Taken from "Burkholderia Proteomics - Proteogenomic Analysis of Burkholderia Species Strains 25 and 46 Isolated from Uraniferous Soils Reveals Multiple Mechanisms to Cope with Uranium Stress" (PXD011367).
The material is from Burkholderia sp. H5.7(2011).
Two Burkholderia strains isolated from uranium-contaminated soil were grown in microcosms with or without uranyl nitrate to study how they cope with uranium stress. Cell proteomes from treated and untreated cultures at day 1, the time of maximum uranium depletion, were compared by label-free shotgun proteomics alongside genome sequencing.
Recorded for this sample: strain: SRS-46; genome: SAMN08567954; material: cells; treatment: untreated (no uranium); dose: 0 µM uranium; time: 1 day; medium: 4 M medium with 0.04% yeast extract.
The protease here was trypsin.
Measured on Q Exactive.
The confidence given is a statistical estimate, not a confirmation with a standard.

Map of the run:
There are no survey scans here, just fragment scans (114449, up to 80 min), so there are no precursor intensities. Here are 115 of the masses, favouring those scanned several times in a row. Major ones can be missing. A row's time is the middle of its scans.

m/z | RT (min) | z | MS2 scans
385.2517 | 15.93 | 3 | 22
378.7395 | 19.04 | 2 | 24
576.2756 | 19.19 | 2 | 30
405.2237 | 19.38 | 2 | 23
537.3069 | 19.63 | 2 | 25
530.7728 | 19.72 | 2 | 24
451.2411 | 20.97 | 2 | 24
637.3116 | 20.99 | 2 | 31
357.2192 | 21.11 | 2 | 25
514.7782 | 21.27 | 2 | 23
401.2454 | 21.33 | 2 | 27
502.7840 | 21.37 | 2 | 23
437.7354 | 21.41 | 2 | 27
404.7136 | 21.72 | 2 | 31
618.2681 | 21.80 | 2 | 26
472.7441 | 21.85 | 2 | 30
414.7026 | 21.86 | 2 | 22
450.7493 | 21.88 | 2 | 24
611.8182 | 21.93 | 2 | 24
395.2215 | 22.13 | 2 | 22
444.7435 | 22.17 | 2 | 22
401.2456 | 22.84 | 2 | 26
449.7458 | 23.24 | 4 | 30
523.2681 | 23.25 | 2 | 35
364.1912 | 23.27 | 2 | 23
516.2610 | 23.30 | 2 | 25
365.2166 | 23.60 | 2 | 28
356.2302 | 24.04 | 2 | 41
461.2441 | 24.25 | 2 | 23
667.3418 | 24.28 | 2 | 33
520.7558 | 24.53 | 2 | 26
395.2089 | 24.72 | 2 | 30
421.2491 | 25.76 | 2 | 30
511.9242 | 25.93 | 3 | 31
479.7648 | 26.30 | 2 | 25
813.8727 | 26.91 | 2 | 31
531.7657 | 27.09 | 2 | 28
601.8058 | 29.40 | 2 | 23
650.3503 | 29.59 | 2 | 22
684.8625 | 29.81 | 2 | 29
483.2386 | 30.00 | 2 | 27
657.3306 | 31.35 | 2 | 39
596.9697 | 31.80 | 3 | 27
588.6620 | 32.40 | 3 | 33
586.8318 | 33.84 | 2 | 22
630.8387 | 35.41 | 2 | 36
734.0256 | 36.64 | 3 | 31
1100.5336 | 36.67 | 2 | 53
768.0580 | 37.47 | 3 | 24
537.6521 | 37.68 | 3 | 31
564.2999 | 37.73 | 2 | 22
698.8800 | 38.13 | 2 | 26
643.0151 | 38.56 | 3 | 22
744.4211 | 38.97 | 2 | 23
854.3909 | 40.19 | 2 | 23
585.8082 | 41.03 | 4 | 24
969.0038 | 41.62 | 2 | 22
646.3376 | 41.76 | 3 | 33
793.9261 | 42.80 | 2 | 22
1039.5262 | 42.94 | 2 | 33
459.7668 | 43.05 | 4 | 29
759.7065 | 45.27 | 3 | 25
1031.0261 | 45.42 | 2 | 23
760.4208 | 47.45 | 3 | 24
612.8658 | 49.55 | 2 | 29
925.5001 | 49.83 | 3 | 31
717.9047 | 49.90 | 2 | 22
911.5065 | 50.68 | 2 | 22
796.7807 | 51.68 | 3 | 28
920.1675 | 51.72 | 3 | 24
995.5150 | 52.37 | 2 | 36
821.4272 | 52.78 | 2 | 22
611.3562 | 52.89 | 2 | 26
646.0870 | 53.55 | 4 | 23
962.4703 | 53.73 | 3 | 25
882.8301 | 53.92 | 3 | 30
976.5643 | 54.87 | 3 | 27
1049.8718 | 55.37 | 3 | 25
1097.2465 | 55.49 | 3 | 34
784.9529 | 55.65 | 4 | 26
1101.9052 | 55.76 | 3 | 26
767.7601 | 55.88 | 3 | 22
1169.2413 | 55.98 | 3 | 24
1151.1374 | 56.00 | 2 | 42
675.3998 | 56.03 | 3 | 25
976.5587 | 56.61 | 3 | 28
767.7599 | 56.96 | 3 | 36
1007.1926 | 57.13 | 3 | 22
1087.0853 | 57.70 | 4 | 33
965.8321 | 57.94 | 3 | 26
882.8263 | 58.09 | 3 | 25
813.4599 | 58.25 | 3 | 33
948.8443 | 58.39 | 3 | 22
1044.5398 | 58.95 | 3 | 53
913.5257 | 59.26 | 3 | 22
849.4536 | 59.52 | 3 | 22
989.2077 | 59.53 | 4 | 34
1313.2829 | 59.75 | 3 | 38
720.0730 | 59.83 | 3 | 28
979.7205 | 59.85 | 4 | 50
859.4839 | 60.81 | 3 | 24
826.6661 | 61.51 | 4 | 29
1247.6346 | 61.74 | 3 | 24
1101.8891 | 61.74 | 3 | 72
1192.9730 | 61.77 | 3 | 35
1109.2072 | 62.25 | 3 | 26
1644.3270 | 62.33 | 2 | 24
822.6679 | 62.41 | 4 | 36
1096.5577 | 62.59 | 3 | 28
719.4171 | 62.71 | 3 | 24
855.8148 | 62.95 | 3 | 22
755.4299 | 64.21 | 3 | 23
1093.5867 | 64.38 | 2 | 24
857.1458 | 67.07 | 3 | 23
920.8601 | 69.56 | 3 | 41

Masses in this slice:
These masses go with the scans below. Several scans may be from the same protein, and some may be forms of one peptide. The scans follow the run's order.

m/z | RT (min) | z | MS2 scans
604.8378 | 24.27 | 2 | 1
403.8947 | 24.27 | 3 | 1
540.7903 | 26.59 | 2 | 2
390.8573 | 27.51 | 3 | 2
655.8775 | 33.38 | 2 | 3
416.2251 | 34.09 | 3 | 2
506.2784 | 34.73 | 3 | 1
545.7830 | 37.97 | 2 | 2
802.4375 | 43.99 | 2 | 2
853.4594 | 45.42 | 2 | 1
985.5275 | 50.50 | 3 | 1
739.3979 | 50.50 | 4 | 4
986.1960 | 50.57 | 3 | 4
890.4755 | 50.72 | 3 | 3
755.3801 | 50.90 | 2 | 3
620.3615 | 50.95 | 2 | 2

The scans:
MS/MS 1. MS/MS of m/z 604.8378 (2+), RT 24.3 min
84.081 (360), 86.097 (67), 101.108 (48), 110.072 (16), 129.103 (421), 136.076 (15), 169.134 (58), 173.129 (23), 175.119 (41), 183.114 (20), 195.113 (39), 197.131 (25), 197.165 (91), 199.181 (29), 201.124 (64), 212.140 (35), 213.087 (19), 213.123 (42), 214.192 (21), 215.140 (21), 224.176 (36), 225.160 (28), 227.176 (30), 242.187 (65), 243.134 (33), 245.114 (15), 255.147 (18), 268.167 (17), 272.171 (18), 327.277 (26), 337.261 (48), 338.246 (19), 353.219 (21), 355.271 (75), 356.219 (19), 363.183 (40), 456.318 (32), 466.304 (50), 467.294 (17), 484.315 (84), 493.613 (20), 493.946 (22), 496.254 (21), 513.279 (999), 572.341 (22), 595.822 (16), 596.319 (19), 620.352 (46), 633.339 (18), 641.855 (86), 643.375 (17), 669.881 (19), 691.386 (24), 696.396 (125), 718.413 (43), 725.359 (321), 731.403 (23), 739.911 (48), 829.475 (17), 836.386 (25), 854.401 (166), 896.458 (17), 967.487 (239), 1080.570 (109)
Proposed peptide: KLIEPDPGSPR (99%)
Source protein: Osmolarity response regulator (ompR_1, A0AAE8T118, Burkholderia cepacia)
Fragment annotation: imm. K-17 at 84.081; imm. L/I at 86.097; a1 at 101.108; y1 at 175.119; internal LI-28 at 199.181; internal PD at 213.087; a2 at 214.192; internal IE-28 at 215.140; b2-18 at 224.176; b2-17 at 225.160; internal LI at 227.176; b2 at 242.187; internal IE at 243.134; y2-17 at 255.147; y2 at 272.171; a3 at 327.277; b3-18 at 337.261; b3-17 at 338.246; b3 at 355.271; internal LIE at 356.219; y7^2 at 363.183; a4 at 456.318; b4-18 at 466.304; b4 at 484.315; y5-17 at 496.254; y5 at 513.279; precursor-17^2 at 596.319; b6 at 696.396; y7 at 725.359; y8-18 at 836.386; y8 at 854.401; y9 at 967.487; y10 at 1080.570

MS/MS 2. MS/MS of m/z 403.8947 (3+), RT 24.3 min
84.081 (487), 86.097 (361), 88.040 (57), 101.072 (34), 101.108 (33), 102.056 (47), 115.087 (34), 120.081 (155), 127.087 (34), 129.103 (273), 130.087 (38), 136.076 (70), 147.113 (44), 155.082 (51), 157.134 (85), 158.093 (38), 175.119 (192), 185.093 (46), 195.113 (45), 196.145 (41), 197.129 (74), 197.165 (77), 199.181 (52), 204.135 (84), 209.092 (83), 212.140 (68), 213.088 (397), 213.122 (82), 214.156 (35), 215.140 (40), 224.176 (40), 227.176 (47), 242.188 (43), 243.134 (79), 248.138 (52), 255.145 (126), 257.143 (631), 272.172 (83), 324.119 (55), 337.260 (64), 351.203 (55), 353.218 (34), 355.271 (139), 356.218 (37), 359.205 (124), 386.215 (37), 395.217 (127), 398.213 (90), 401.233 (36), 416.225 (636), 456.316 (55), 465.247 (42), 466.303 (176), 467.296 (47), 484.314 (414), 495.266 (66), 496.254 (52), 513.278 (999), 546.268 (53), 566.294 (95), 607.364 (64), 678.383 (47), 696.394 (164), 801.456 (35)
Proposed peptide: KLIEPDPGSPR with an M+1 precursor (99%)
Source protein: Osmolarity response regulator (ompR_1, A0AAE8T118, Burkholderia cepacia)
Fragment annotation: imm. K-17 at 84.081; imm. L/I at 86.097; imm. D at 88.040; a1 at 101.108; imm. E at 102.056; internal PG-28 at 127.087; internal PG at 155.082; y1-17 at 158.093; y1 at 175.119; internal SP at 185.093; internal LI-28 at 199.181; internal PD at 213.088; internal IE-28 at 215.140; b2-18 at 224.176; internal LI at 227.176; b2 at 242.188; internal IE at 243.134; y5-18^2 at 248.138; y2-17 at 255.145; y5^2 at 257.143; y2 at 272.172; b3-18 at 337.260; b3 at 355.271; internal LIE at 356.218; y3 at 359.205; y4-18 at 398.213; y4 at 416.225; a4 at 456.316; b4-18 at 466.303; b4 at 484.314; y5-18 at 495.266; y5-17 at 496.254; y5 at 513.278; b6-18 at 678.383; b6 at 696.394

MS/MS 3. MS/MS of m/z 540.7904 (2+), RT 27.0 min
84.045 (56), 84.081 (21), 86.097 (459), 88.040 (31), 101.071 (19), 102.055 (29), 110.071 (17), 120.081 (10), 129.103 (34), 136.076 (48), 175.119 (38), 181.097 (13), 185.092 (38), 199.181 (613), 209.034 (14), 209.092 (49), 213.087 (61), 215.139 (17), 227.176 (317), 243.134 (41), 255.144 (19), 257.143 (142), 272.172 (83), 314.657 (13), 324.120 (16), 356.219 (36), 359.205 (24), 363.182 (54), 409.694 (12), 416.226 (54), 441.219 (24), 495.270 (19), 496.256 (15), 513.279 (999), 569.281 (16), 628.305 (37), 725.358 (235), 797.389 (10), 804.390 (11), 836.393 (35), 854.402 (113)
Relative to scan 1, the neutral mass is about 128.09 Da lighter. Recurring here: scan 1's y1, y2, y5, y7, y7^2 and y8. Shifted by that mass: scan 1's b3 to 227.176 (b2 here), b4 to 356.219 (b3 here).
Proposed peptide: LIEPDPGSPR (99%)
Source protein: Osmolarity response regulator (ompR_1, A0AAE8T118, Burkholderia cepacia)
Fragment annotation: imm. E-18 at 84.045; imm. L/I at 86.097; imm. D at 88.040; imm. E at 102.055; y1 at 175.119; internal SP at 185.092; a2 at 199.181; internal PD at 213.087; internal IE-28 at 215.139; b2 at 227.176; internal IE at 243.134; y2-17 at 255.144; y5^2 at 257.143; y2 at 272.172; y6^2 at 314.657; b3 at 356.219; y3 at 359.205; y7^2 at 363.182; y4 at 416.226; y5-18 at 495.270; y5-17 at 496.256; y5 at 513.279; y6 at 628.305; y7 at 725.358; y8-18 at 836.393; y8 at 854.402

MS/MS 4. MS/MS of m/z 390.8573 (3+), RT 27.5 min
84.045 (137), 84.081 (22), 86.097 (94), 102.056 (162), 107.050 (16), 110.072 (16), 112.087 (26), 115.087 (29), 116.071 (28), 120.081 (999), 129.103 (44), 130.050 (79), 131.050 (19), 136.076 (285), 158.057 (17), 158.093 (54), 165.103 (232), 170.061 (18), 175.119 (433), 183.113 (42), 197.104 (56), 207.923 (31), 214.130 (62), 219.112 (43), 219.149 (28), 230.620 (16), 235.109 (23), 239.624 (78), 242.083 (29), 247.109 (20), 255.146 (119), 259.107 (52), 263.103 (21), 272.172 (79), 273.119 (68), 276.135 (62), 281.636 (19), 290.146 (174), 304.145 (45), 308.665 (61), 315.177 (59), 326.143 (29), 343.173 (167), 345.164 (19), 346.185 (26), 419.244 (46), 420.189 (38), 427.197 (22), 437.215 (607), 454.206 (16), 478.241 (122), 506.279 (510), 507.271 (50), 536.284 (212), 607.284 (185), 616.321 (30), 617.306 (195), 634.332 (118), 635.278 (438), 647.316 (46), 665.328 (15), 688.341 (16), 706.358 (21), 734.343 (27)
Proposed peptide: GREYEVFDR (99%)
Source protein: Osmolarity response regulator (ompR_1, A0AAE8T118, Burkholderia cepacia)
Fragment annotation: imm. E-18 at 84.045; imm. E at 102.056; imm. R-17 at 112.087; imm. F at 120.081; imm. Y at 136.076; y1-17 at 158.093; y1 at 175.119; b2-17 at 197.104; b2 at 214.130; y3^2 at 219.112; internal FD-28 at 235.109; internal FD at 263.103; y2-17 at 273.119; y2 at 290.146; a3 at 315.177; b3-17 at 326.143; b3 at 343.173; y3-17 at 420.189; y3 at 437.215; y4 at 536.284; a5 at 607.284; b5 at 635.278; y5-18 at 647.316; y5 at 665.328; a6 at 706.358; b6 at 734.343

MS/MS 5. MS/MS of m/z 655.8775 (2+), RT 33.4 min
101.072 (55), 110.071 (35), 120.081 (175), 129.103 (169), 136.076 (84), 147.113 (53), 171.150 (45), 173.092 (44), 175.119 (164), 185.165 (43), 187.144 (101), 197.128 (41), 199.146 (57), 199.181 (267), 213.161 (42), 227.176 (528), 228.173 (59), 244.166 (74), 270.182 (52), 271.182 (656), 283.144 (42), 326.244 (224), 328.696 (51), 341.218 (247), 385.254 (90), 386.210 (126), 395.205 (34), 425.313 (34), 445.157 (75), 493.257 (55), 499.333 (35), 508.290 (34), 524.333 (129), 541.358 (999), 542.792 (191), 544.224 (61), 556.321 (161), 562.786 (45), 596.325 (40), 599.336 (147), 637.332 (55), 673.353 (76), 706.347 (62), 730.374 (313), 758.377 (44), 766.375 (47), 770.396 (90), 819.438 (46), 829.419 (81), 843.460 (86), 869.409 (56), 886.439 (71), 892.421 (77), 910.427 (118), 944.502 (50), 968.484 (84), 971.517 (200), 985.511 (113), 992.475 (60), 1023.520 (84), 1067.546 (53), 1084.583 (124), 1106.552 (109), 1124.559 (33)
Proposed peptide: ILVVDDDPRLR (99%)
Source protein: Osmolarity response regulator (ompR_1, A0AAE8T118, Burkholderia cepacia)
Fragment annotation: internal VV-28 at 171.150; y1 at 175.119; internal LV-28 at 185.165; internal VV at 199.146; a2 at 199.181; internal LV at 213.161; b2 at 227.176; b3 at 326.244; y5^2 at 328.696; y6^2 at 386.210; b4 at 425.313; internal VDDD at 445.157; y8^2 at 493.257; y4-17 at 524.333; y4 at 541.358; y9^2 at 542.792; y10^2 at 599.336; b7 at 770.396; y7-17 at 869.409; y7 at 886.439; y8-17 at 968.484; y8 at 985.511; y9-17 at 1067.546; y9 at 1084.583

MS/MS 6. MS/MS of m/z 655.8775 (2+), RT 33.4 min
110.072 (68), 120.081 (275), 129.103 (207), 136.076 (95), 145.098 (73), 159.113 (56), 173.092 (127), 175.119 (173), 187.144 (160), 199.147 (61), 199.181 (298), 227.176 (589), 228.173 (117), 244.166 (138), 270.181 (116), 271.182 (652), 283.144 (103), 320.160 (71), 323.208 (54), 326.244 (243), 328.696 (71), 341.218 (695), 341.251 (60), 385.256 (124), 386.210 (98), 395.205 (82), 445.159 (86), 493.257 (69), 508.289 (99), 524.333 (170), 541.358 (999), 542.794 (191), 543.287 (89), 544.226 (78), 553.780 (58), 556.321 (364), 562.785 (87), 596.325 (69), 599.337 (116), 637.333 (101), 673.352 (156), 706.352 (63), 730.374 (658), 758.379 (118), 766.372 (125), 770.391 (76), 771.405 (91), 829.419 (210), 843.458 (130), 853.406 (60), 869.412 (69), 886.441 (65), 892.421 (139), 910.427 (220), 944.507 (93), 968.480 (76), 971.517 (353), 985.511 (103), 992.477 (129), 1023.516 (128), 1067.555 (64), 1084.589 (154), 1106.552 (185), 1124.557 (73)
The same precursor as scan 5 and at about the same time. Recurring here: that scan's y5^2, y6^2, y7, y8, y8^2, y9, y9^2 and y10^2.
Proposed peptide: ILVVDDDPRLR (99%)
Source protein: Osmolarity response regulator (ompR_1, A0AAE8T118, Burkholderia cepacia)
Fragment annotation: y1 at 175.119; a2 at 199.181; b2 at 227.176; b3 at 326.244; y5^2 at 328.696; y6^2 at 386.210; internal VDDD at 445.159; y8^2 at 493.257; y4-17 at 524.333; y4 at 541.358; y9^2 at 542.794; y10^2 at 599.337; b7 at 770.391; y6 at 771.405; y7-17 at 869.412; y7 at 886.441; y8-17 at 968.480; y8 at 985.511; y9-17 at 1067.555; y9 at 1084.589
Likely also present: TAFYASDPNLGR [z=2] - b2 at 173.092; b3 at 320.160; y5 at 556.321; y7 at 758.379; y8 at 829.419; y9 at 992.477

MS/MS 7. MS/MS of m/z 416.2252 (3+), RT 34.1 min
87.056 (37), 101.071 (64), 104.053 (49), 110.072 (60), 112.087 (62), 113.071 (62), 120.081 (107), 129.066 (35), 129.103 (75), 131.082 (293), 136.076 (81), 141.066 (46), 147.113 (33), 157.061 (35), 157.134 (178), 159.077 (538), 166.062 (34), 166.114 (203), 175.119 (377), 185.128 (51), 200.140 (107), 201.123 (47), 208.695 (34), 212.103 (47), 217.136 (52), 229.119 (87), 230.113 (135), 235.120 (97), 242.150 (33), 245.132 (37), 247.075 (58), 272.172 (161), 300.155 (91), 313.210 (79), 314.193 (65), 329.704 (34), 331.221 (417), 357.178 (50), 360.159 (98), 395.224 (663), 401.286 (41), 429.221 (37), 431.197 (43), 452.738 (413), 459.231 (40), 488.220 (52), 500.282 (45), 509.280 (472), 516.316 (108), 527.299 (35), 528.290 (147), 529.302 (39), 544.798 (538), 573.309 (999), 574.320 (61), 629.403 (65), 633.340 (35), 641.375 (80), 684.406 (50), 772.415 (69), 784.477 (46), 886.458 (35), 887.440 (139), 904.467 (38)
Proposed peptide: TGAIDMIVDRR (99%)
Source protein: Acetyl-coenzyme A carboxylase carboxyl transferase subunit beta (accD, A0A0J5WAE7, Burkholderia cepacia)
Fragment annotation: internal GA-28 at 101.071; imm. M at 104.053; imm. R-17 at 112.087; internal GA at 129.066; a2 at 131.082; b2-18 at 141.066; internal AI-28 at 157.134; b2 at 159.077; y2^2 at 166.114; y1 at 175.119; internal AI at 185.128; internal ID-28 at 201.123; b3-18 at 212.103; internal MI-28 at 217.136; internal ID at 229.119; b3 at 230.113; internal GAI at 242.150; internal MI at 245.132; internal DM at 247.075; internal AID at 300.155; y2-18 at 313.210; y2-17 at 314.193; y5^2 at 329.704; y2 at 331.221; internal GAID at 357.178; internal IDM at 360.159; y6^2 at 395.224; y3-17 at 429.221; internal AIDM at 431.197; y7^2 at 452.738; internal DMIV at 459.231; y8^2 at 509.280; y4-17 at 528.290; y9^2 at 544.798; y10^2 at 573.309; y5-17 at 641.375; y6-17 at 772.415; y7-18 at 886.458; y7-17 at 887.440; y7 at 904.467

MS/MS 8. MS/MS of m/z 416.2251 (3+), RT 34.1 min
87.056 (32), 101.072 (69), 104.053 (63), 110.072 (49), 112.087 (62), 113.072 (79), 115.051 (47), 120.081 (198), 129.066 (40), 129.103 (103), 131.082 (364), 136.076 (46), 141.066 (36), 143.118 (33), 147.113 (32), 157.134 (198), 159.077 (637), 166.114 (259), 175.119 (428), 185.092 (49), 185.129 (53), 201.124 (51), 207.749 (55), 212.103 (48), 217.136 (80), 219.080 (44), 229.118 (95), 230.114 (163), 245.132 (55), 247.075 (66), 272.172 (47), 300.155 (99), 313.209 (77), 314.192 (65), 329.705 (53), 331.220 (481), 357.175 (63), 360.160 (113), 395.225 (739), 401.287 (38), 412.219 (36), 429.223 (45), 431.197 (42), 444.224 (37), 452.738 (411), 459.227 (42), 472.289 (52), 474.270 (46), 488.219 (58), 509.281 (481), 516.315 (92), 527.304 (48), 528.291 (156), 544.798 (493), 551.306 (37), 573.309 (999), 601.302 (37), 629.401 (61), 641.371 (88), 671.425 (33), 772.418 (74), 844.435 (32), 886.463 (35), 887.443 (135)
Same precursor as scan 7 and at about the same time. The peaks in common include scan 7's y2, y2^2, y5^2, y6^2, y7^2, y8^2, y9^2 and y10^2.
Proposed peptide: TGAIDMIVDRR (99%)
Source protein: Acetyl-coenzyme A carboxylase carboxyl transferase subunit beta (accD, A0A0J5WAE7, Burkholderia cepacia)
Fragment annotation: internal GA-28 at 101.072; imm. M at 104.053; imm. R-17 at 112.087; internal GA at 129.066; a2 at 131.082; b2-18 at 141.066; internal AI-28 at 157.134; b2 at 159.077; y2^2 at 166.114; y1 at 175.119; internal AI at 185.129; internal ID-28 at 201.124; b3-18 at 212.103; internal MI-28 at 217.136; internal DM-28 at 219.080; internal ID at 229.118; b3 at 230.114; internal MI at 245.132; internal DM at 247.075; internal AID at 300.155; y2-18 at 313.209; y2-17 at 314.192; y5^2 at 329.705; y2 at 331.220; internal GAID at 357.175; internal IDM at 360.160; y6^2 at 395.225; y3-17 at 429.223; internal AIDM at 431.197; y7-17^2 at 444.224; y7^2 at 452.738; internal DMIV at 459.227; y8^2 at 509.281; y4-18 at 527.304; y4-17 at 528.291; y9^2 at 544.798; y10^2 at 573.309; y5-17 at 641.371; y6-17 at 772.418; y7-18 at 886.463; y7-17 at 887.443

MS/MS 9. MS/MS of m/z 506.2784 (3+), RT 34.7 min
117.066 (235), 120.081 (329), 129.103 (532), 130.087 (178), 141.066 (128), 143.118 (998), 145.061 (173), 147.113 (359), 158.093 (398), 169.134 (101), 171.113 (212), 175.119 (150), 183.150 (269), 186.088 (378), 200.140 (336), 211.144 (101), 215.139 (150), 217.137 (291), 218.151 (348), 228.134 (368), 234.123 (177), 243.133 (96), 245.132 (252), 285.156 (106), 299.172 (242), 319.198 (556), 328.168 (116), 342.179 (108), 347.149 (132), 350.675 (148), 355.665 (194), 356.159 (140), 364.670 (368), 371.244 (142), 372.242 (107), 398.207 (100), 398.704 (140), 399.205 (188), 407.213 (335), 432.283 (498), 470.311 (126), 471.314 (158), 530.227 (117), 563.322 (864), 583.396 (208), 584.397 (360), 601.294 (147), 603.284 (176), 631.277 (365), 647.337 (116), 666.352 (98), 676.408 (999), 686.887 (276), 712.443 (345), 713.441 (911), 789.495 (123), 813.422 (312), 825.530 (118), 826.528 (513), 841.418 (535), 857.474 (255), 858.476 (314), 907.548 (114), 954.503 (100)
Proposed peptide: GSNDRTPIIMLTAK (99%)
Source protein: Osmolarity response regulator (ompR_1, A0AAE8T118, Burkholderia cepacia)
Fragment annotation: a2 at 117.066; y1-18 at 129.103; y1-17 at 130.087; b2 at 145.061; y1 at 147.113; y2-18 at 200.140; y2 at 218.151; y3 at 319.198; b7-18^2 at 355.665; b7-17^2 at 356.159; b7^2 at 364.670; y4 at 432.283; b5 at 530.227; y5 at 563.322; a6 at 603.284; b6 at 631.277; y6 at 676.408; y12^2 at 686.887; y7 at 789.495; a8 at 813.422; b8 at 841.418; b9 at 954.503
Likely also present: NAIEIVPVR [z=2] - y1 at 175.119; b2 at 186.088; b3 at 299.172; y3 at 371.244; y4 at 470.311; y5 at 583.396

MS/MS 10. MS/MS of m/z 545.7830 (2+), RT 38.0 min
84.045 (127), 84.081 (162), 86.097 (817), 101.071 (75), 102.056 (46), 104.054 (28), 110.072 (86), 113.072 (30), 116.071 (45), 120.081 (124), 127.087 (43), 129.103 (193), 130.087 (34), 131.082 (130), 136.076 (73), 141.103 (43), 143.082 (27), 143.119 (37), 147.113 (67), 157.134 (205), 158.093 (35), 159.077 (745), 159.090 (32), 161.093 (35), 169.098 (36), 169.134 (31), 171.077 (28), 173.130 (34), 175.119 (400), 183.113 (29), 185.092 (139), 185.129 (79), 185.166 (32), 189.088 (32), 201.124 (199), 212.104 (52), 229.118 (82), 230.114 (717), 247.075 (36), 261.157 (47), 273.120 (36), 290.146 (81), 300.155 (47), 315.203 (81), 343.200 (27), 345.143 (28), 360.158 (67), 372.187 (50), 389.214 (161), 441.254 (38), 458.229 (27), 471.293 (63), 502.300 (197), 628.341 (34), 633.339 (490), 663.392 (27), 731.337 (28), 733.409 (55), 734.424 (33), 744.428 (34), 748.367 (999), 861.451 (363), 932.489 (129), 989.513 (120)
Compared with scan 8, this peptide measures about 156.10 Da lighter. Recurring here: scan 8's b2, b3 and y1.
Proposed peptide: TGAIDMIVDR (99%)
Source protein: Acetyl-coenzyme A carboxylase carboxyl transferase subunit beta (accD, A0A0J5WAE7, Burkholderia cepacia)
Fragment annotation: imm. L/I at 86.097; imm. M at 104.054; a2 at 131.082; internal AI-28 at 157.134; y1-17 at 158.093; b2 at 159.077; y1 at 175.119; internal AI at 185.129; internal ID-28 at 201.124; b3-18 at 212.104; internal ID at 229.118; b3 at 230.114; internal DM at 247.075; y2-17 at 273.120; y2 at 290.146; internal AID at 300.155; a4 at 315.203; b4 at 343.200; internal IDM at 360.158; y3-17 at 372.187; y3 at 389.214; b5 at 458.229; y4 at 502.300; y5 at 633.339; y6-17 at 731.337; y6 at 748.367; y7 at 861.451; y8 at 932.489; y9 at 989.513

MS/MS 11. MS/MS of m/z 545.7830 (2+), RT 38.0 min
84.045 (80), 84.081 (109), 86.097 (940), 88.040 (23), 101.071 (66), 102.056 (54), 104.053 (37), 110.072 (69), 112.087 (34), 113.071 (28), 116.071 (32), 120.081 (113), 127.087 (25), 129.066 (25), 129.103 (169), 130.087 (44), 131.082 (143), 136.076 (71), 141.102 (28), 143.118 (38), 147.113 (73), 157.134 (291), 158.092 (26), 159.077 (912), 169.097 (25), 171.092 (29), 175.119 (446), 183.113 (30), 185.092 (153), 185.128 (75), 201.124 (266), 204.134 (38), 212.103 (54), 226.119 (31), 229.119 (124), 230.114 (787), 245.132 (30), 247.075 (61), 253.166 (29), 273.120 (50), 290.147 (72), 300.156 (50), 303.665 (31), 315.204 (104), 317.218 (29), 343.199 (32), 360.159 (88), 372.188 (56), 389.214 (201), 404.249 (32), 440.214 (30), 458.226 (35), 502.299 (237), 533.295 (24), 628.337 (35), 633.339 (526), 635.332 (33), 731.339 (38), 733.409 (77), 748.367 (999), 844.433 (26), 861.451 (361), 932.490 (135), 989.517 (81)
Same precursor as scan 10 and at about the same time. Shared peaks include that scan's y2, y3, y4, y5, y6, y7, y8 and y9.
Proposed peptide: TGAIDMIVDR (99%)
Source protein: Acetyl-coenzyme A carboxylase carboxyl transferase subunit beta (accD, A0A0J5WAE7, Burkholderia cepacia)
Fragment annotation: imm. L/I at 86.097; imm. D at 88.040; internal GA-28 at 101.071; imm. M at 104.053; imm. R-17 at 112.087; internal GA at 129.066; a2 at 131.082; internal AI-28 at 157.134; y1-17 at 158.092; b2 at 159.077; y1 at 175.119; internal AI at 185.128; b3-18 at 212.103; b3 at 230.114; internal MI at 245.132; internal DM at 247.075; y2-17 at 273.120; y2 at 290.147; internal AID at 300.156; a4 at 315.204; b4 at 343.199; internal IDM at 360.159; y3-17 at 372.188; y3 at 389.214; b5-18 at 440.214; b5 at 458.226; y4 at 502.299; y5 at 633.339; y6-17 at 731.339; y6 at 748.367; y7 at 861.451; y8 at 932.490; y9 at 989.517
Likely also present: DLESLESGIK [z=2] - y1 at 147.113; b2 at 229.119; y3 at 317.218; y4 at 404.249; y5 at 533.295; y7 at 733.409

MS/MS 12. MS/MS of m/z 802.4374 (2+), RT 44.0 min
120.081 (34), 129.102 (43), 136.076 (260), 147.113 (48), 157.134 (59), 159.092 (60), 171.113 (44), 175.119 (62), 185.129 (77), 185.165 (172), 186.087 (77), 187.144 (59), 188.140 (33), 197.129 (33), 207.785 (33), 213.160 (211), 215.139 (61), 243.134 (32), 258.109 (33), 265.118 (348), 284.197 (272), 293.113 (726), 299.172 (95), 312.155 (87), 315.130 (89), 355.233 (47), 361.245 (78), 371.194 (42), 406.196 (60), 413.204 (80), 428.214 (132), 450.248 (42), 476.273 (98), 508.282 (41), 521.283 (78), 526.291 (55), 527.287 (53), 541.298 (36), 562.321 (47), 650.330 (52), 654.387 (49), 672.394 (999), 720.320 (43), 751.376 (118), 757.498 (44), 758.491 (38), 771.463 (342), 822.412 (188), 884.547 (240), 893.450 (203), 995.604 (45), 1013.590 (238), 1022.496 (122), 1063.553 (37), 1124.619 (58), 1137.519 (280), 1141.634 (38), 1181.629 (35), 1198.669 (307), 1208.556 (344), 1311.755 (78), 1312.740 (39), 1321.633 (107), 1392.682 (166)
Proposed peptide: YEIGQEIVPVDTLK (99%)
Source protein: Acetyl-coenzyme A carboxylase carboxyl transferase subunit beta (accD, A0A0J5WAE7, Burkholderia cepacia)
Fragment annotation: y1-18 at 129.102; imm. Y at 136.076; y1 at 147.113; internal IG at 171.113; internal IV-28 at 185.165; internal GQ at 186.087; internal TL-28 at 187.144; internal VP at 197.129; internal IV at 213.160; internal TL at 215.139; internal EI at 243.134; internal QE at 258.109; a2 at 265.118; b2 at 293.113; internal IGQ at 299.172; internal PVD at 312.155; internal GQE at 315.130; y3 at 361.245; internal QEI at 371.194; b3 at 406.196; internal PVDT at 413.204; internal EIGQ at 428.214; y4 at 476.273; internal PVDTL at 526.291; y10-18^2 at 562.321; y6-18 at 654.387; y6 at 672.394; b6 at 720.320; y7 at 771.463; y8 at 884.547; y9 at 1013.590; y10-17 at 1124.619; y11 at 1198.669; y12 at 1311.755

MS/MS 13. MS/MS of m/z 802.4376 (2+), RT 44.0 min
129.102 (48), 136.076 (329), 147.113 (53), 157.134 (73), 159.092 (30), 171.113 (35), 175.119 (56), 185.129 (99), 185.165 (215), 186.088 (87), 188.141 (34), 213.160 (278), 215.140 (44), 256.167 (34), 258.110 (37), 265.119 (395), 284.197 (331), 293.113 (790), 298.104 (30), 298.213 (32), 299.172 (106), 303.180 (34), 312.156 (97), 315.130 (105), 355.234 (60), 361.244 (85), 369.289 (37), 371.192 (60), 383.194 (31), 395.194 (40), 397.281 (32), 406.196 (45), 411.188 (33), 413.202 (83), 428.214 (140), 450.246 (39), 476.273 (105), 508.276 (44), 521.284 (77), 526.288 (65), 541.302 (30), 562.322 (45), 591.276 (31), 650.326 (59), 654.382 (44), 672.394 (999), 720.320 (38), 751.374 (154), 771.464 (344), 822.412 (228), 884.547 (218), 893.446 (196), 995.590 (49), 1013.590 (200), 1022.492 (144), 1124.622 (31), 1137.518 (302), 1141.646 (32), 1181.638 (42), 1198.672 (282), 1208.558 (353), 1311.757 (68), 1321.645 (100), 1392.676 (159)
Same precursor as scan 12 and at about the same time. The peaks in common include that scan's y3, y4, y6, y7, y8, y9, y11 and y12.
Proposed peptide: YEIGQEIVPVDTLK (99%)
Source protein: Acetyl-coenzyme A carboxylase carboxyl transferase subunit beta (accD, A0A0J5WAE7, Burkholderia cepacia)
Fragment annotation: y1-18 at 129.102; imm. Y at 136.076; y1 at 147.113; internal IG at 171.113; internal IV-28 at 185.165; internal GQ at 186.088; internal IV at 213.160; internal TL at 215.140; internal QE at 258.110; a2 at 265.119; b2 at 293.113; internal IGQ at 299.172; internal PVD at 312.156; internal GQE at 315.130; y3 at 361.244; internal QEI at 371.192; b3 at 406.196; internal PVDT at 413.202; internal EIGQ at 428.214; y4 at 476.273; internal PVDTL at 526.288; y10-18^2 at 562.322; b5 at 591.276; y6-18 at 654.382; y6 at 672.394; b6 at 720.320; y7 at 771.464; y8 at 884.547; y9 at 1013.590; y10-17 at 1124.622; y10 at 1141.646; y11-17 at 1181.638; y11 at 1198.672; y12 at 1311.757

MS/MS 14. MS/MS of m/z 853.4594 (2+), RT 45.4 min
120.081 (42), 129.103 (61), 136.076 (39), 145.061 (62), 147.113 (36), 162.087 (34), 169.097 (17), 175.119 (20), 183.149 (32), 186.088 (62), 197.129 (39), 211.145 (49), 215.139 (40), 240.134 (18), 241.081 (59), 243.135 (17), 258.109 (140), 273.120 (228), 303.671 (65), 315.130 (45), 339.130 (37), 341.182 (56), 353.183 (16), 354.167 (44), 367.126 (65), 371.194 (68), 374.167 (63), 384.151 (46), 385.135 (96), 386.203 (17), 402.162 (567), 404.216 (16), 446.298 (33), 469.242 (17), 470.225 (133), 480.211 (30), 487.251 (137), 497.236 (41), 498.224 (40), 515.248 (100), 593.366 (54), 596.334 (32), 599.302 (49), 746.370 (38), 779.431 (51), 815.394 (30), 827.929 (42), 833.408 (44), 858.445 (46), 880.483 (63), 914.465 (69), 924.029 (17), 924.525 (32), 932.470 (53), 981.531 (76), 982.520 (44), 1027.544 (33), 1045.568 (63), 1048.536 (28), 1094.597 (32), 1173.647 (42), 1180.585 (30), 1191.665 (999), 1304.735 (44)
Proposed peptide: SGQEIPLTTGEFSVLK (99%)
Source protein: Osmolarity response regulator (ompR_1, A0AAE8T118, Burkholderia cepacia)
Fragment annotation: imm. F at 120.081; y1-18 at 129.103; b2 at 145.061; y1 at 147.113; internal IP-28 at 183.149; internal GQ at 186.088; internal LT-18 at 197.129; internal IP at 211.145; internal LT at 215.139; internal EI at 243.135; internal QE at 258.109; b3 at 273.120; internal GQE at 315.130; internal QEI-18 at 353.183; internal QEI at 371.194; a4 at 374.167; b4-18 at 384.151; b4-17 at 385.135; b4 at 402.162; y4 at 446.298; a5 at 487.251; b5-18 at 497.236; b5-17 at 498.224; b5 at 515.248; y5 at 593.366; y11^2 at 596.334; internal PLTTGE at 599.302; y7 at 779.431; y8 at 880.483; y9 at 981.531; y11-18 at 1173.647; y11 at 1191.665; y12 at 1304.735

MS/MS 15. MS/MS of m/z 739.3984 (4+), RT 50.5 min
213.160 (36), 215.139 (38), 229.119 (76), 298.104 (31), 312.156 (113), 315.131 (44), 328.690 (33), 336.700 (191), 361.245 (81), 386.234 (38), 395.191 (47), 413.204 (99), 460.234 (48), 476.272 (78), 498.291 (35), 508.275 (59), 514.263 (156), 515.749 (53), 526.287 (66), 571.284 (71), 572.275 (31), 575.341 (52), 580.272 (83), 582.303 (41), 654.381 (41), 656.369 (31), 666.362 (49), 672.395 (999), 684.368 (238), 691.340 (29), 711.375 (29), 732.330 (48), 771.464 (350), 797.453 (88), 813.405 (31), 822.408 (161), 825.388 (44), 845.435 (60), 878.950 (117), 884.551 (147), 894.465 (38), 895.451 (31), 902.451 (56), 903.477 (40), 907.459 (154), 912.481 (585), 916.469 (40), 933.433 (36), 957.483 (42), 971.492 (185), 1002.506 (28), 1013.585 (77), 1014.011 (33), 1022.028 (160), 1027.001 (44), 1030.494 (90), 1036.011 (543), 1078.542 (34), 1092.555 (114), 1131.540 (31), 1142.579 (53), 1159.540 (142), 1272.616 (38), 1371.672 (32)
Relative to scan 13, the neutral mass is about 1350.70 Da heavier. Recurring here: scan 13's y3, y4, y6, y7, y8 and y9.
Proposed peptide: ERLDGLLDPEGRYEIGQEIVPVDTLK (99%)
Source protein: Acetyl-coenzyme A carboxylase carboxyl transferase subunit beta (accD, A0A0J5WAE7, Burkholderia cepacia)
Fragment annotation: internal IV at 213.160; internal TL at 215.139; internal LD at 229.119; internal PVD at 312.156; internal GQE at 315.131; y6^2 at 336.700; y3 at 361.245; y7^2 at 386.234; internal PVDT at 413.204; y4 at 476.272; y9-18^2 at 498.291; b4 at 514.263; internal PVDTL at 526.287; b5 at 571.284; y5 at 575.341; y6-18 at 654.381; a6 at 656.369; b6-18 at 666.362; y6 at 672.395; b6 at 684.368; internal PEGRYE at 732.330; y7 at 771.464; b7 at 797.453; b14-18^2 at 813.405; b14^2 at 822.408; b15^2 at 878.950; y8 at 884.551; b8-18 at 894.465; b8-17 at 895.451; b16^2 at 907.459; b8 at 912.481; b17^2 at 971.492; y9 at 1013.585; b18-18^2 at 1027.001; b18^2 at 1036.011; b19^2 at 1092.555

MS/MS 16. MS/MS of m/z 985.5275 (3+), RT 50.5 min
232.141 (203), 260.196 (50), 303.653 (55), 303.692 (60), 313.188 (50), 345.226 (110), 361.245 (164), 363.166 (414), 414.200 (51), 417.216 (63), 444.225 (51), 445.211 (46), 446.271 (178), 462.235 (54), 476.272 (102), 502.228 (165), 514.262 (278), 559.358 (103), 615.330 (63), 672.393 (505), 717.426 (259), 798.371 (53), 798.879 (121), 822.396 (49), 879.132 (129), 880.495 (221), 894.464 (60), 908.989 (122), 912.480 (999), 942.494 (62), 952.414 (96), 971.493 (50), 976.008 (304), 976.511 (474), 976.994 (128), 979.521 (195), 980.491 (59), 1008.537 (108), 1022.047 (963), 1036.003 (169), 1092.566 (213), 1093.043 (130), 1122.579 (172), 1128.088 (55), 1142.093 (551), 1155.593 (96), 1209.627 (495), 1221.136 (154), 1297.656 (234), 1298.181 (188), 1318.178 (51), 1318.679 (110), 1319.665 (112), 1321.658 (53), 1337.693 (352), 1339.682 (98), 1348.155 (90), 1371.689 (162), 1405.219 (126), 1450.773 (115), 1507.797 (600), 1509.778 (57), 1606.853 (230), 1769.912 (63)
Same neutral mass as scan 15, at another charge and at about the same time. Shared peaks include that scan's b8, b14^2, b17^2, b18^2, b19^2, y3, y4 and y6.
Proposed peptide: ERLDGLLDPEGRYEIGQEIVPVDTLK (90%)
Source protein: Acetyl-coenzyme A carboxylase carboxyl transferase subunit beta (accD, A0A0J5WAE7, Burkholderia cepacia)
Fragment annotation: y2 at 260.196; y3 at 361.245; y4 at 476.272; b4 at 514.262; y6 at 672.393; b14^2 at 822.396; y15^2 at 880.495; b8-18 at 894.464; y16^2 at 908.989; b8 at 912.480; b17^2 at 971.493; precursor-18^3 at 979.521; y18^2 at 1022.047; b18^2 at 1036.003; b19^2 at 1092.566; b20^2 at 1142.093; y22^2 at 1221.136; b23^2 at 1297.656; b24-17^2 at 1339.682; b24^2 at 1348.155
Likely also present: QAYVGLDSDRFGTLTLGR [z=2] - y2 at 232.141; y3 at 345.226; b3 at 363.166; y4 at 446.271; b4 at 462.235; y5 at 559.358; y7 at 717.426; y13 at 1450.773; y15 at 1606.853; y16 at 1769.912

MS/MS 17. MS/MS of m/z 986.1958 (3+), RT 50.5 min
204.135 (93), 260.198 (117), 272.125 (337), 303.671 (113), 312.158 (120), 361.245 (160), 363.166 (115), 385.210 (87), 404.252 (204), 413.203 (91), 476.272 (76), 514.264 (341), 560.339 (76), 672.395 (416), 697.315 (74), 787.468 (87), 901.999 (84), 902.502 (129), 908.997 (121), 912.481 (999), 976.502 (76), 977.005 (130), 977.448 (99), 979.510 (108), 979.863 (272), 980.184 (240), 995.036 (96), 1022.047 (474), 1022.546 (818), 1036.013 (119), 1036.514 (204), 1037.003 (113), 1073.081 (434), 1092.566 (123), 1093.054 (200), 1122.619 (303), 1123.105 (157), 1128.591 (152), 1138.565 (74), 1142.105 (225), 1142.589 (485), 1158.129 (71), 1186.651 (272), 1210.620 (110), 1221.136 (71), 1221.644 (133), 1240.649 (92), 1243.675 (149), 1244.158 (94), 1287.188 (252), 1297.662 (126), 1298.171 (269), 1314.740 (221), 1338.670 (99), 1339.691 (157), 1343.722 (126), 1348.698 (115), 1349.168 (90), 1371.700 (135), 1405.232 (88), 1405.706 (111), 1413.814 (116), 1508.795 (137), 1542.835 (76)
Proposed peptide: ERLDGLLDPEGRYEIGQEIVPVDTLK with an M+2 precursor (90%)
Source protein: Acetyl-coenzyme A carboxylase carboxyl transferase subunit beta (accD, A0A0J5WAE7, Burkholderia cepacia)
Fragment annotation: y2 at 260.198; internal PVD at 312.158; y3 at 361.245; internal PVDT at 413.203; y4 at 476.272; b4 at 514.264; y6 at 672.395; y16^2 at 908.997; b8 at 912.481; precursor-18^3 at 979.510; y18^2 at 1022.047; y18^2 isotope at 1022.546; b18^2 at 1036.013; b18^2 isotope at 1036.514; b19^2 at 1092.566; b10 at 1138.565; b23^2 at 1297.662; b23^2 isotope at 1298.171

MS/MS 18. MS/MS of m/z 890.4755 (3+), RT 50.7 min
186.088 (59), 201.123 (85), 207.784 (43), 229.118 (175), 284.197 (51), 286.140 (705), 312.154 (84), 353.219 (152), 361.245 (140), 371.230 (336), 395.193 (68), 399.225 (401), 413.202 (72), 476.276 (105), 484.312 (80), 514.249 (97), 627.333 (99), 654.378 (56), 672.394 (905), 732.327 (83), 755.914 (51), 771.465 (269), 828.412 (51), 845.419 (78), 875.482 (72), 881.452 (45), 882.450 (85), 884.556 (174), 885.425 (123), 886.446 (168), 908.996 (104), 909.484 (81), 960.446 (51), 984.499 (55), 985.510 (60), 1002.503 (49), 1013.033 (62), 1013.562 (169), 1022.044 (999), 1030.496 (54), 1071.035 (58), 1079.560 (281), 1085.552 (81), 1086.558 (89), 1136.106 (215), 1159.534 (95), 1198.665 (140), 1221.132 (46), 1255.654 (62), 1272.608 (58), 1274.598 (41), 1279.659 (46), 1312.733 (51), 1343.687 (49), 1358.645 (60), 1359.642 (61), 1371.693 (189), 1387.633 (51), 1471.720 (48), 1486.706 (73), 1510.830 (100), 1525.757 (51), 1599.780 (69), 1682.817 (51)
Against scan 16, this peptide measures about 285.16 Da lighter. Recurring here: that scan's y3, y4, y6, y16^2, y18^2 and y22^2. Moved by the same mass: scan 16's b8 to 627.333 (b6 here).
Proposed peptide: LDGLLDPEGRYEIGQEIVPVDTLK (99%)
Source protein: Acetyl-coenzyme A carboxylase carboxyl transferase subunit beta (accD, A0A0J5WAE7, Burkholderia cepacia)
Fragment annotation: internal GQ at 186.088; a2 at 201.123; b2 at 229.118; internal GLL at 284.197; b3 at 286.140; internal PVD at 312.154; y3 at 361.245; a4 at 371.230; b4 at 399.225; internal PVDT at 413.202; y4 at 476.276; b6 at 627.333; y6-18 at 654.378; y6 at 672.394; y7 at 771.465; y8 at 884.556; y16^2 at 908.996; y18-18^2 at 1013.033; y18^2 at 1022.044; y19-17^2 at 1071.035; y19^2 at 1079.560; y20^2 at 1136.106; y11 at 1198.665; y22^2 at 1221.132; b12 at 1358.645; b12 isotope at 1359.642; b13 at 1471.720

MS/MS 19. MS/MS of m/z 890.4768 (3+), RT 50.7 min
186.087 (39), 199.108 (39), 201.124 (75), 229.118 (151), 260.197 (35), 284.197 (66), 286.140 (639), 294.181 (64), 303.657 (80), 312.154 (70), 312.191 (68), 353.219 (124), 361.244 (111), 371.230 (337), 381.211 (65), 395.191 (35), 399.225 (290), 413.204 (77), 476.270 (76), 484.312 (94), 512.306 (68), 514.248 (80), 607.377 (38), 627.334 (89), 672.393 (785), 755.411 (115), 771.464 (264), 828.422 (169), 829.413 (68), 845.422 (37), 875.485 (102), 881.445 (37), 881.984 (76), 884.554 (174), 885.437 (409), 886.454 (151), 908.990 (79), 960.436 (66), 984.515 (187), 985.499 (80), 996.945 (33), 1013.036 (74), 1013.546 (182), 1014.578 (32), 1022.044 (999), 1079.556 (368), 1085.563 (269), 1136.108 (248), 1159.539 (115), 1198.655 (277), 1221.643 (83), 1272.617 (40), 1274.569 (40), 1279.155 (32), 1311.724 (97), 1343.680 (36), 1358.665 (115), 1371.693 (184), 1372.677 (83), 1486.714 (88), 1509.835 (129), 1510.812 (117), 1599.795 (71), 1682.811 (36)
The same precursor as scan 18 and at about the same time. The peaks in common include scan 18's y6, y7, y8, y11, y16^2, y18^2, y19^2 and y20^2.
Proposed peptide: LDGLLDPEGRYEIGQEIVPVDTLK (99%)
Source protein: Acetyl-coenzyme A carboxylase carboxyl transferase subunit beta (accD, A0A0J5WAE7, Burkholderia cepacia)
Fragment annotation: internal GQ at 186.087; a2 at 201.124; b2 at 229.118; y2 at 260.197; internal GLL at 284.197; b3 at 286.140; internal PVD at 312.154; y3 at 361.244; a4 at 371.230; b4-18 at 381.211; b4 at 399.225; internal PVDT at 413.204; y4 at 476.270; a5 at 484.312; b5 at 512.306; b6 at 627.334; y6 at 672.393; y7 at 771.464; y8 at 884.554; y16^2 at 908.990; y18-18^2 at 1013.036; y18^2 at 1022.044; y19^2 at 1079.556; y20^2 at 1136.108; y11 at 1198.655; b12 at 1358.665

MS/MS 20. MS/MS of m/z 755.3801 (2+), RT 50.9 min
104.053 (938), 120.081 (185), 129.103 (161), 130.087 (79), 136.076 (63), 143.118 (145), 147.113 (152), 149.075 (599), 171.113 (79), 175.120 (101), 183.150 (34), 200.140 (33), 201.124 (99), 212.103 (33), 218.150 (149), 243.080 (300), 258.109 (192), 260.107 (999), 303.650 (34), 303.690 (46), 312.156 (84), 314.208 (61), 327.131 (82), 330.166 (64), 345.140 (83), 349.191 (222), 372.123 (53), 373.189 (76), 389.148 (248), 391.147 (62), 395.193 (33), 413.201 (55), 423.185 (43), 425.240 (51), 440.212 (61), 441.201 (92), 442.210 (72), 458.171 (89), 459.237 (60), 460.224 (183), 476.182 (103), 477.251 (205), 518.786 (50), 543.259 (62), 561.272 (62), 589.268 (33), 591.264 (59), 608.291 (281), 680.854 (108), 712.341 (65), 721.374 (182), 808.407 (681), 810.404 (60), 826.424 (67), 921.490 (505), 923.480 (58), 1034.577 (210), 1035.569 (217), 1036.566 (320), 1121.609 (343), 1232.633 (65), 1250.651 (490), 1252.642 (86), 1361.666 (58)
Proposed peptide: MQESLLSLMQMAK (99%)
Source protein: Acetyl-coenzyme A carboxylase carboxyl transferase subunit beta (accD, A0A0J5WAE7, Burkholderia cepacia)
Fragment annotation: imm. M at 104.053; y1-18 at 129.103; y1-17 at 130.087; y1 at 147.113; y2-18 at 200.140; y2-17 at 201.124; y2 at 218.150; b2-17 at 243.080; internal QE at 258.109; b2 at 260.107; internal ESL-18 at 312.156; internal SLL at 314.208; internal QES-18 at 327.131; internal ESL at 330.166; internal QES at 345.140; y3 at 349.191; b3-17 at 372.123; internal LMQ at 373.189; b3 at 389.148; internal MQM at 391.147; b4-18 at 458.171; y4-18 at 459.237; y4-17 at 460.224; b4 at 476.182; y4 at 477.251; a5 at 561.272; b5 at 589.268; y5-17 at 591.264; y5 at 608.291; y12-18^2 at 680.854; y6 at 721.374; y7 at 808.407; y8 at 921.490; y9 at 1034.577; y10 at 1121.609; y11-18 at 1232.633; y11 at 1250.651

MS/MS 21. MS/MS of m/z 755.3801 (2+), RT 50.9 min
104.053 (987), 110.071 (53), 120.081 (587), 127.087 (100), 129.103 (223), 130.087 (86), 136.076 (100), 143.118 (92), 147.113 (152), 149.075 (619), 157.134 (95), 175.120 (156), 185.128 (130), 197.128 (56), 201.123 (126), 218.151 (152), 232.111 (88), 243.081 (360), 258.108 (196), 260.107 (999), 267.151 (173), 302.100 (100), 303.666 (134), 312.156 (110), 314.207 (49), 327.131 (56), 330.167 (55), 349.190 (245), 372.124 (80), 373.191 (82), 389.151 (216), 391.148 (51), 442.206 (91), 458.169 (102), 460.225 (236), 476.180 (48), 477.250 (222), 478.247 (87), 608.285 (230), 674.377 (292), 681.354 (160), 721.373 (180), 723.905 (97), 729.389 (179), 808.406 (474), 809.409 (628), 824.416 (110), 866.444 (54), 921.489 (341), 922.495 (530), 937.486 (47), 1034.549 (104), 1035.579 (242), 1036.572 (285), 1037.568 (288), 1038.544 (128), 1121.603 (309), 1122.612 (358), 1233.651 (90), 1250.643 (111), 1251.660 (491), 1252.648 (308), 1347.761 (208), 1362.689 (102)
The same precursor as scan 20 and at about the same time. Recurring here: that scan's y3, y4, y5, y6, y7, y8, y10 and y11.
Proposed peptide: MQESLLSLMQMAK (99%)
Source protein: Acetyl-coenzyme A carboxylase carboxyl transferase subunit beta (accD, A0A0J5WAE7, Burkholderia cepacia)
Fragment annotation: imm. M at 104.053; y1-18 at 129.103; y1-17 at 130.087; y1 at 147.113; y2-17 at 201.123; y2 at 218.151; a2 at 232.111; b2-17 at 243.081; internal QE at 258.108; b2 at 260.107; internal ESL-18 at 312.156; internal SLL at 314.207; internal ESL at 330.167; y3 at 349.190; b3-17 at 372.124; internal LMQ at 373.191; b3 at 389.151; internal MQM at 391.148; b4-18 at 458.169; y4-17 at 460.225; b4 at 476.180; y4 at 477.250; y5 at 608.285; y12-17^2 at 681.354; y6 at 721.373; y7 at 808.406; y8 at 921.489; y10 at 1121.603; y10 isotope at 1122.612; y11 at 1250.643

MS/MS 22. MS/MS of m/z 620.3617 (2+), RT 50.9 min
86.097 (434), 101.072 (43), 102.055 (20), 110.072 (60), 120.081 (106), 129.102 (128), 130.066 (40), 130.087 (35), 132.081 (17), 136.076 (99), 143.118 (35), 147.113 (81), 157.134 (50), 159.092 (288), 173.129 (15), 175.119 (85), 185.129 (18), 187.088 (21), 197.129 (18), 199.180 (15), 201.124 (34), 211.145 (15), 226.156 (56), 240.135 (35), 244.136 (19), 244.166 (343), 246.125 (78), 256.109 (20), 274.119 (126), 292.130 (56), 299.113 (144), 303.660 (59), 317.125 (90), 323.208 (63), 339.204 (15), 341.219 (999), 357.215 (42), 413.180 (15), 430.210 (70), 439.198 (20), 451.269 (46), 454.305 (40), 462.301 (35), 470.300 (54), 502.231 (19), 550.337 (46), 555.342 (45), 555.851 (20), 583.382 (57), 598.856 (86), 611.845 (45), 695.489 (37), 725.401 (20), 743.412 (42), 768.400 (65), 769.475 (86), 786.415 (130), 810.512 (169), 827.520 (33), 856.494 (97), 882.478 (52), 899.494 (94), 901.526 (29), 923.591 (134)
Proposed peptide: [Carbamyl]-SWLDKLLPPK (90%)
Source protein: Acetyl-coenzyme A carboxylase carboxyl transferase subunit beta (accD, A0A0J5WAE7, Burkholderia cepacia)
Fragment annotation: imm. L/I at 86.097; y1-18 at 129.102; y1-17 at 130.087; y1 at 147.113; imm. W at 159.092; internal LP at 211.145; y2-18 at 226.156; y2 at 244.166; b2-18 at 299.113; b2 at 317.125; y3-18 at 323.208; y3 at 341.219; internal LDK at 357.215; b3 at 430.210; y4 at 454.305; y8^2 at 462.301; internal LDKL at 470.300; y9^2 at 555.342; precursor-17^2 at 611.845; y6 at 695.489; b6-18 at 768.400; b6 at 786.415; y7 at 810.512; b7-17 at 882.478; b7 at 899.494; y8 at 923.591

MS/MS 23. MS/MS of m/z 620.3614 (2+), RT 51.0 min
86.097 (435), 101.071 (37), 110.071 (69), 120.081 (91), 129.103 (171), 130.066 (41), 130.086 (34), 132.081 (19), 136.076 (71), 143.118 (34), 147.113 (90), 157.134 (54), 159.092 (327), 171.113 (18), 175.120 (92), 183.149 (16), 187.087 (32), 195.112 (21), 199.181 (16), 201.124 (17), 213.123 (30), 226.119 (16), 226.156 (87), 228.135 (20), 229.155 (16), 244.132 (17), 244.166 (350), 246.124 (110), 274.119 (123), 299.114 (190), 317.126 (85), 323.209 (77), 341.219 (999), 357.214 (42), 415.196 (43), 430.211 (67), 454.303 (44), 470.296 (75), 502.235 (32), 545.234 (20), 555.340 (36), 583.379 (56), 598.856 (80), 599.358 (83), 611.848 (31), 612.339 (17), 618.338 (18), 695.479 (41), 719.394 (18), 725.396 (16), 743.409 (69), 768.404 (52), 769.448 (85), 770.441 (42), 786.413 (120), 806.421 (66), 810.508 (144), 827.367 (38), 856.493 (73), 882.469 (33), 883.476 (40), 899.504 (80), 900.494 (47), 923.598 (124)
The same precursor as scan 22 and at about the same time. Shared peaks include scan 22's y1, y2, y3, y4, y6, y7, y8 and y9^2.
Proposed peptide: [Carbamyl]-SWLDKLLPPK (90%)
Source protein: Acetyl-coenzyme A carboxylase carboxyl transferase subunit beta (accD, A0A0J5WAE7, Burkholderia cepacia)
Fragment annotation: imm. L/I at 86.097; y1-18 at 129.103; y1-17 at 130.086; y1 at 147.113; imm. W at 159.092; internal PP at 195.112; y2-18 at 226.156; internal DK at 244.132; y2 at 244.166; b2-18 at 299.114; b2 at 317.126; y3-18 at 323.209; y3 at 341.219; internal LDK at 357.214; internal WLD at 415.196; b3 at 430.211; y4 at 454.303; internal LDKL at 470.296; b4 at 545.234; y9^2 at 555.340; precursor-17^2 at 611.848; y6 at 695.479; b6-18 at 768.404; b6 at 786.413; y7 at 810.508; b7-17 at 882.469; b7 at 899.504; y8 at 923.598

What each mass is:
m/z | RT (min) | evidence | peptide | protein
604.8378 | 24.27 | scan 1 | KLIEPDPGSPR | Osmolarity response regulator (A0AAE8T118)
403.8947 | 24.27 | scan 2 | KLIEPDPGSPR with an M+1 precursor | Osmolarity response regulator (A0AAE8T118)
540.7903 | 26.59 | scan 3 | LIEPDPGSPR | Osmolarity response regulator (A0AAE8T118)
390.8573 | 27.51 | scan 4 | GREYEVFDR | Osmolarity response regulator (A0AAE8T118)
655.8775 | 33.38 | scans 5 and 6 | ILVVDDDPRLR | Osmolarity response regulator (A0AAE8T118)
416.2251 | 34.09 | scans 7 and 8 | TGAIDMIVDRR | accD
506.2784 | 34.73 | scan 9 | GSNDRTPIIMLTAK | Osmolarity response regulator (A0AAE8T118)
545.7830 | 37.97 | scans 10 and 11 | TGAIDMIVDR | accD
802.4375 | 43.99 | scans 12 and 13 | YEIGQEIVPVDTLK | accD
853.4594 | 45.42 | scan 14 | SGQEIPLTTGEFSVLK | Osmolarity response regulator (A0AAE8T118)
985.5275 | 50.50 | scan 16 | ERLDGLLDPEGRYEIGQEIVPVDTLK | accD
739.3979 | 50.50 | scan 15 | ERLDGLLDPEGRYEIGQEIVPVDTLK | accD
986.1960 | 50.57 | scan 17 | ERLDGLLDPEGRYEIGQEIVPVDTLK with an M+2 precursor | accD
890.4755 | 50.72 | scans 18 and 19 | LDGLLDPEGRYEIGQEIVPVDTLK | accD
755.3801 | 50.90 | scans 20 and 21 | MQESLLSLMQMAK | accD
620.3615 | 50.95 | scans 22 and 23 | [Carbamyl]-SWLDKLLPPK | accD

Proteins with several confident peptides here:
- Scans 1, 2, 3, 4, 5, 6, 9 and 14: 6 peptides of Osmolarity response regulator (ompR_1, A0AAE8T118, Burkholderia cepacia). These scans cover residues 12-22, 77-90, 161-176, 197-205 and 216-226 of its 244 residues.
- Scans 7, 8, 10, 11, 12, 13, 15, 16, 17, 18, 19, 20, 21, 22 and 23: 7 peptides of Acetyl-coenzyme A carboxylase carboxyl transferase subunit beta (accD, A0A0J5WAE7, Burkholderia cepacia). These scans cover residues 2-11, 63-88, 171-183 and 258-268 of its 290 residues.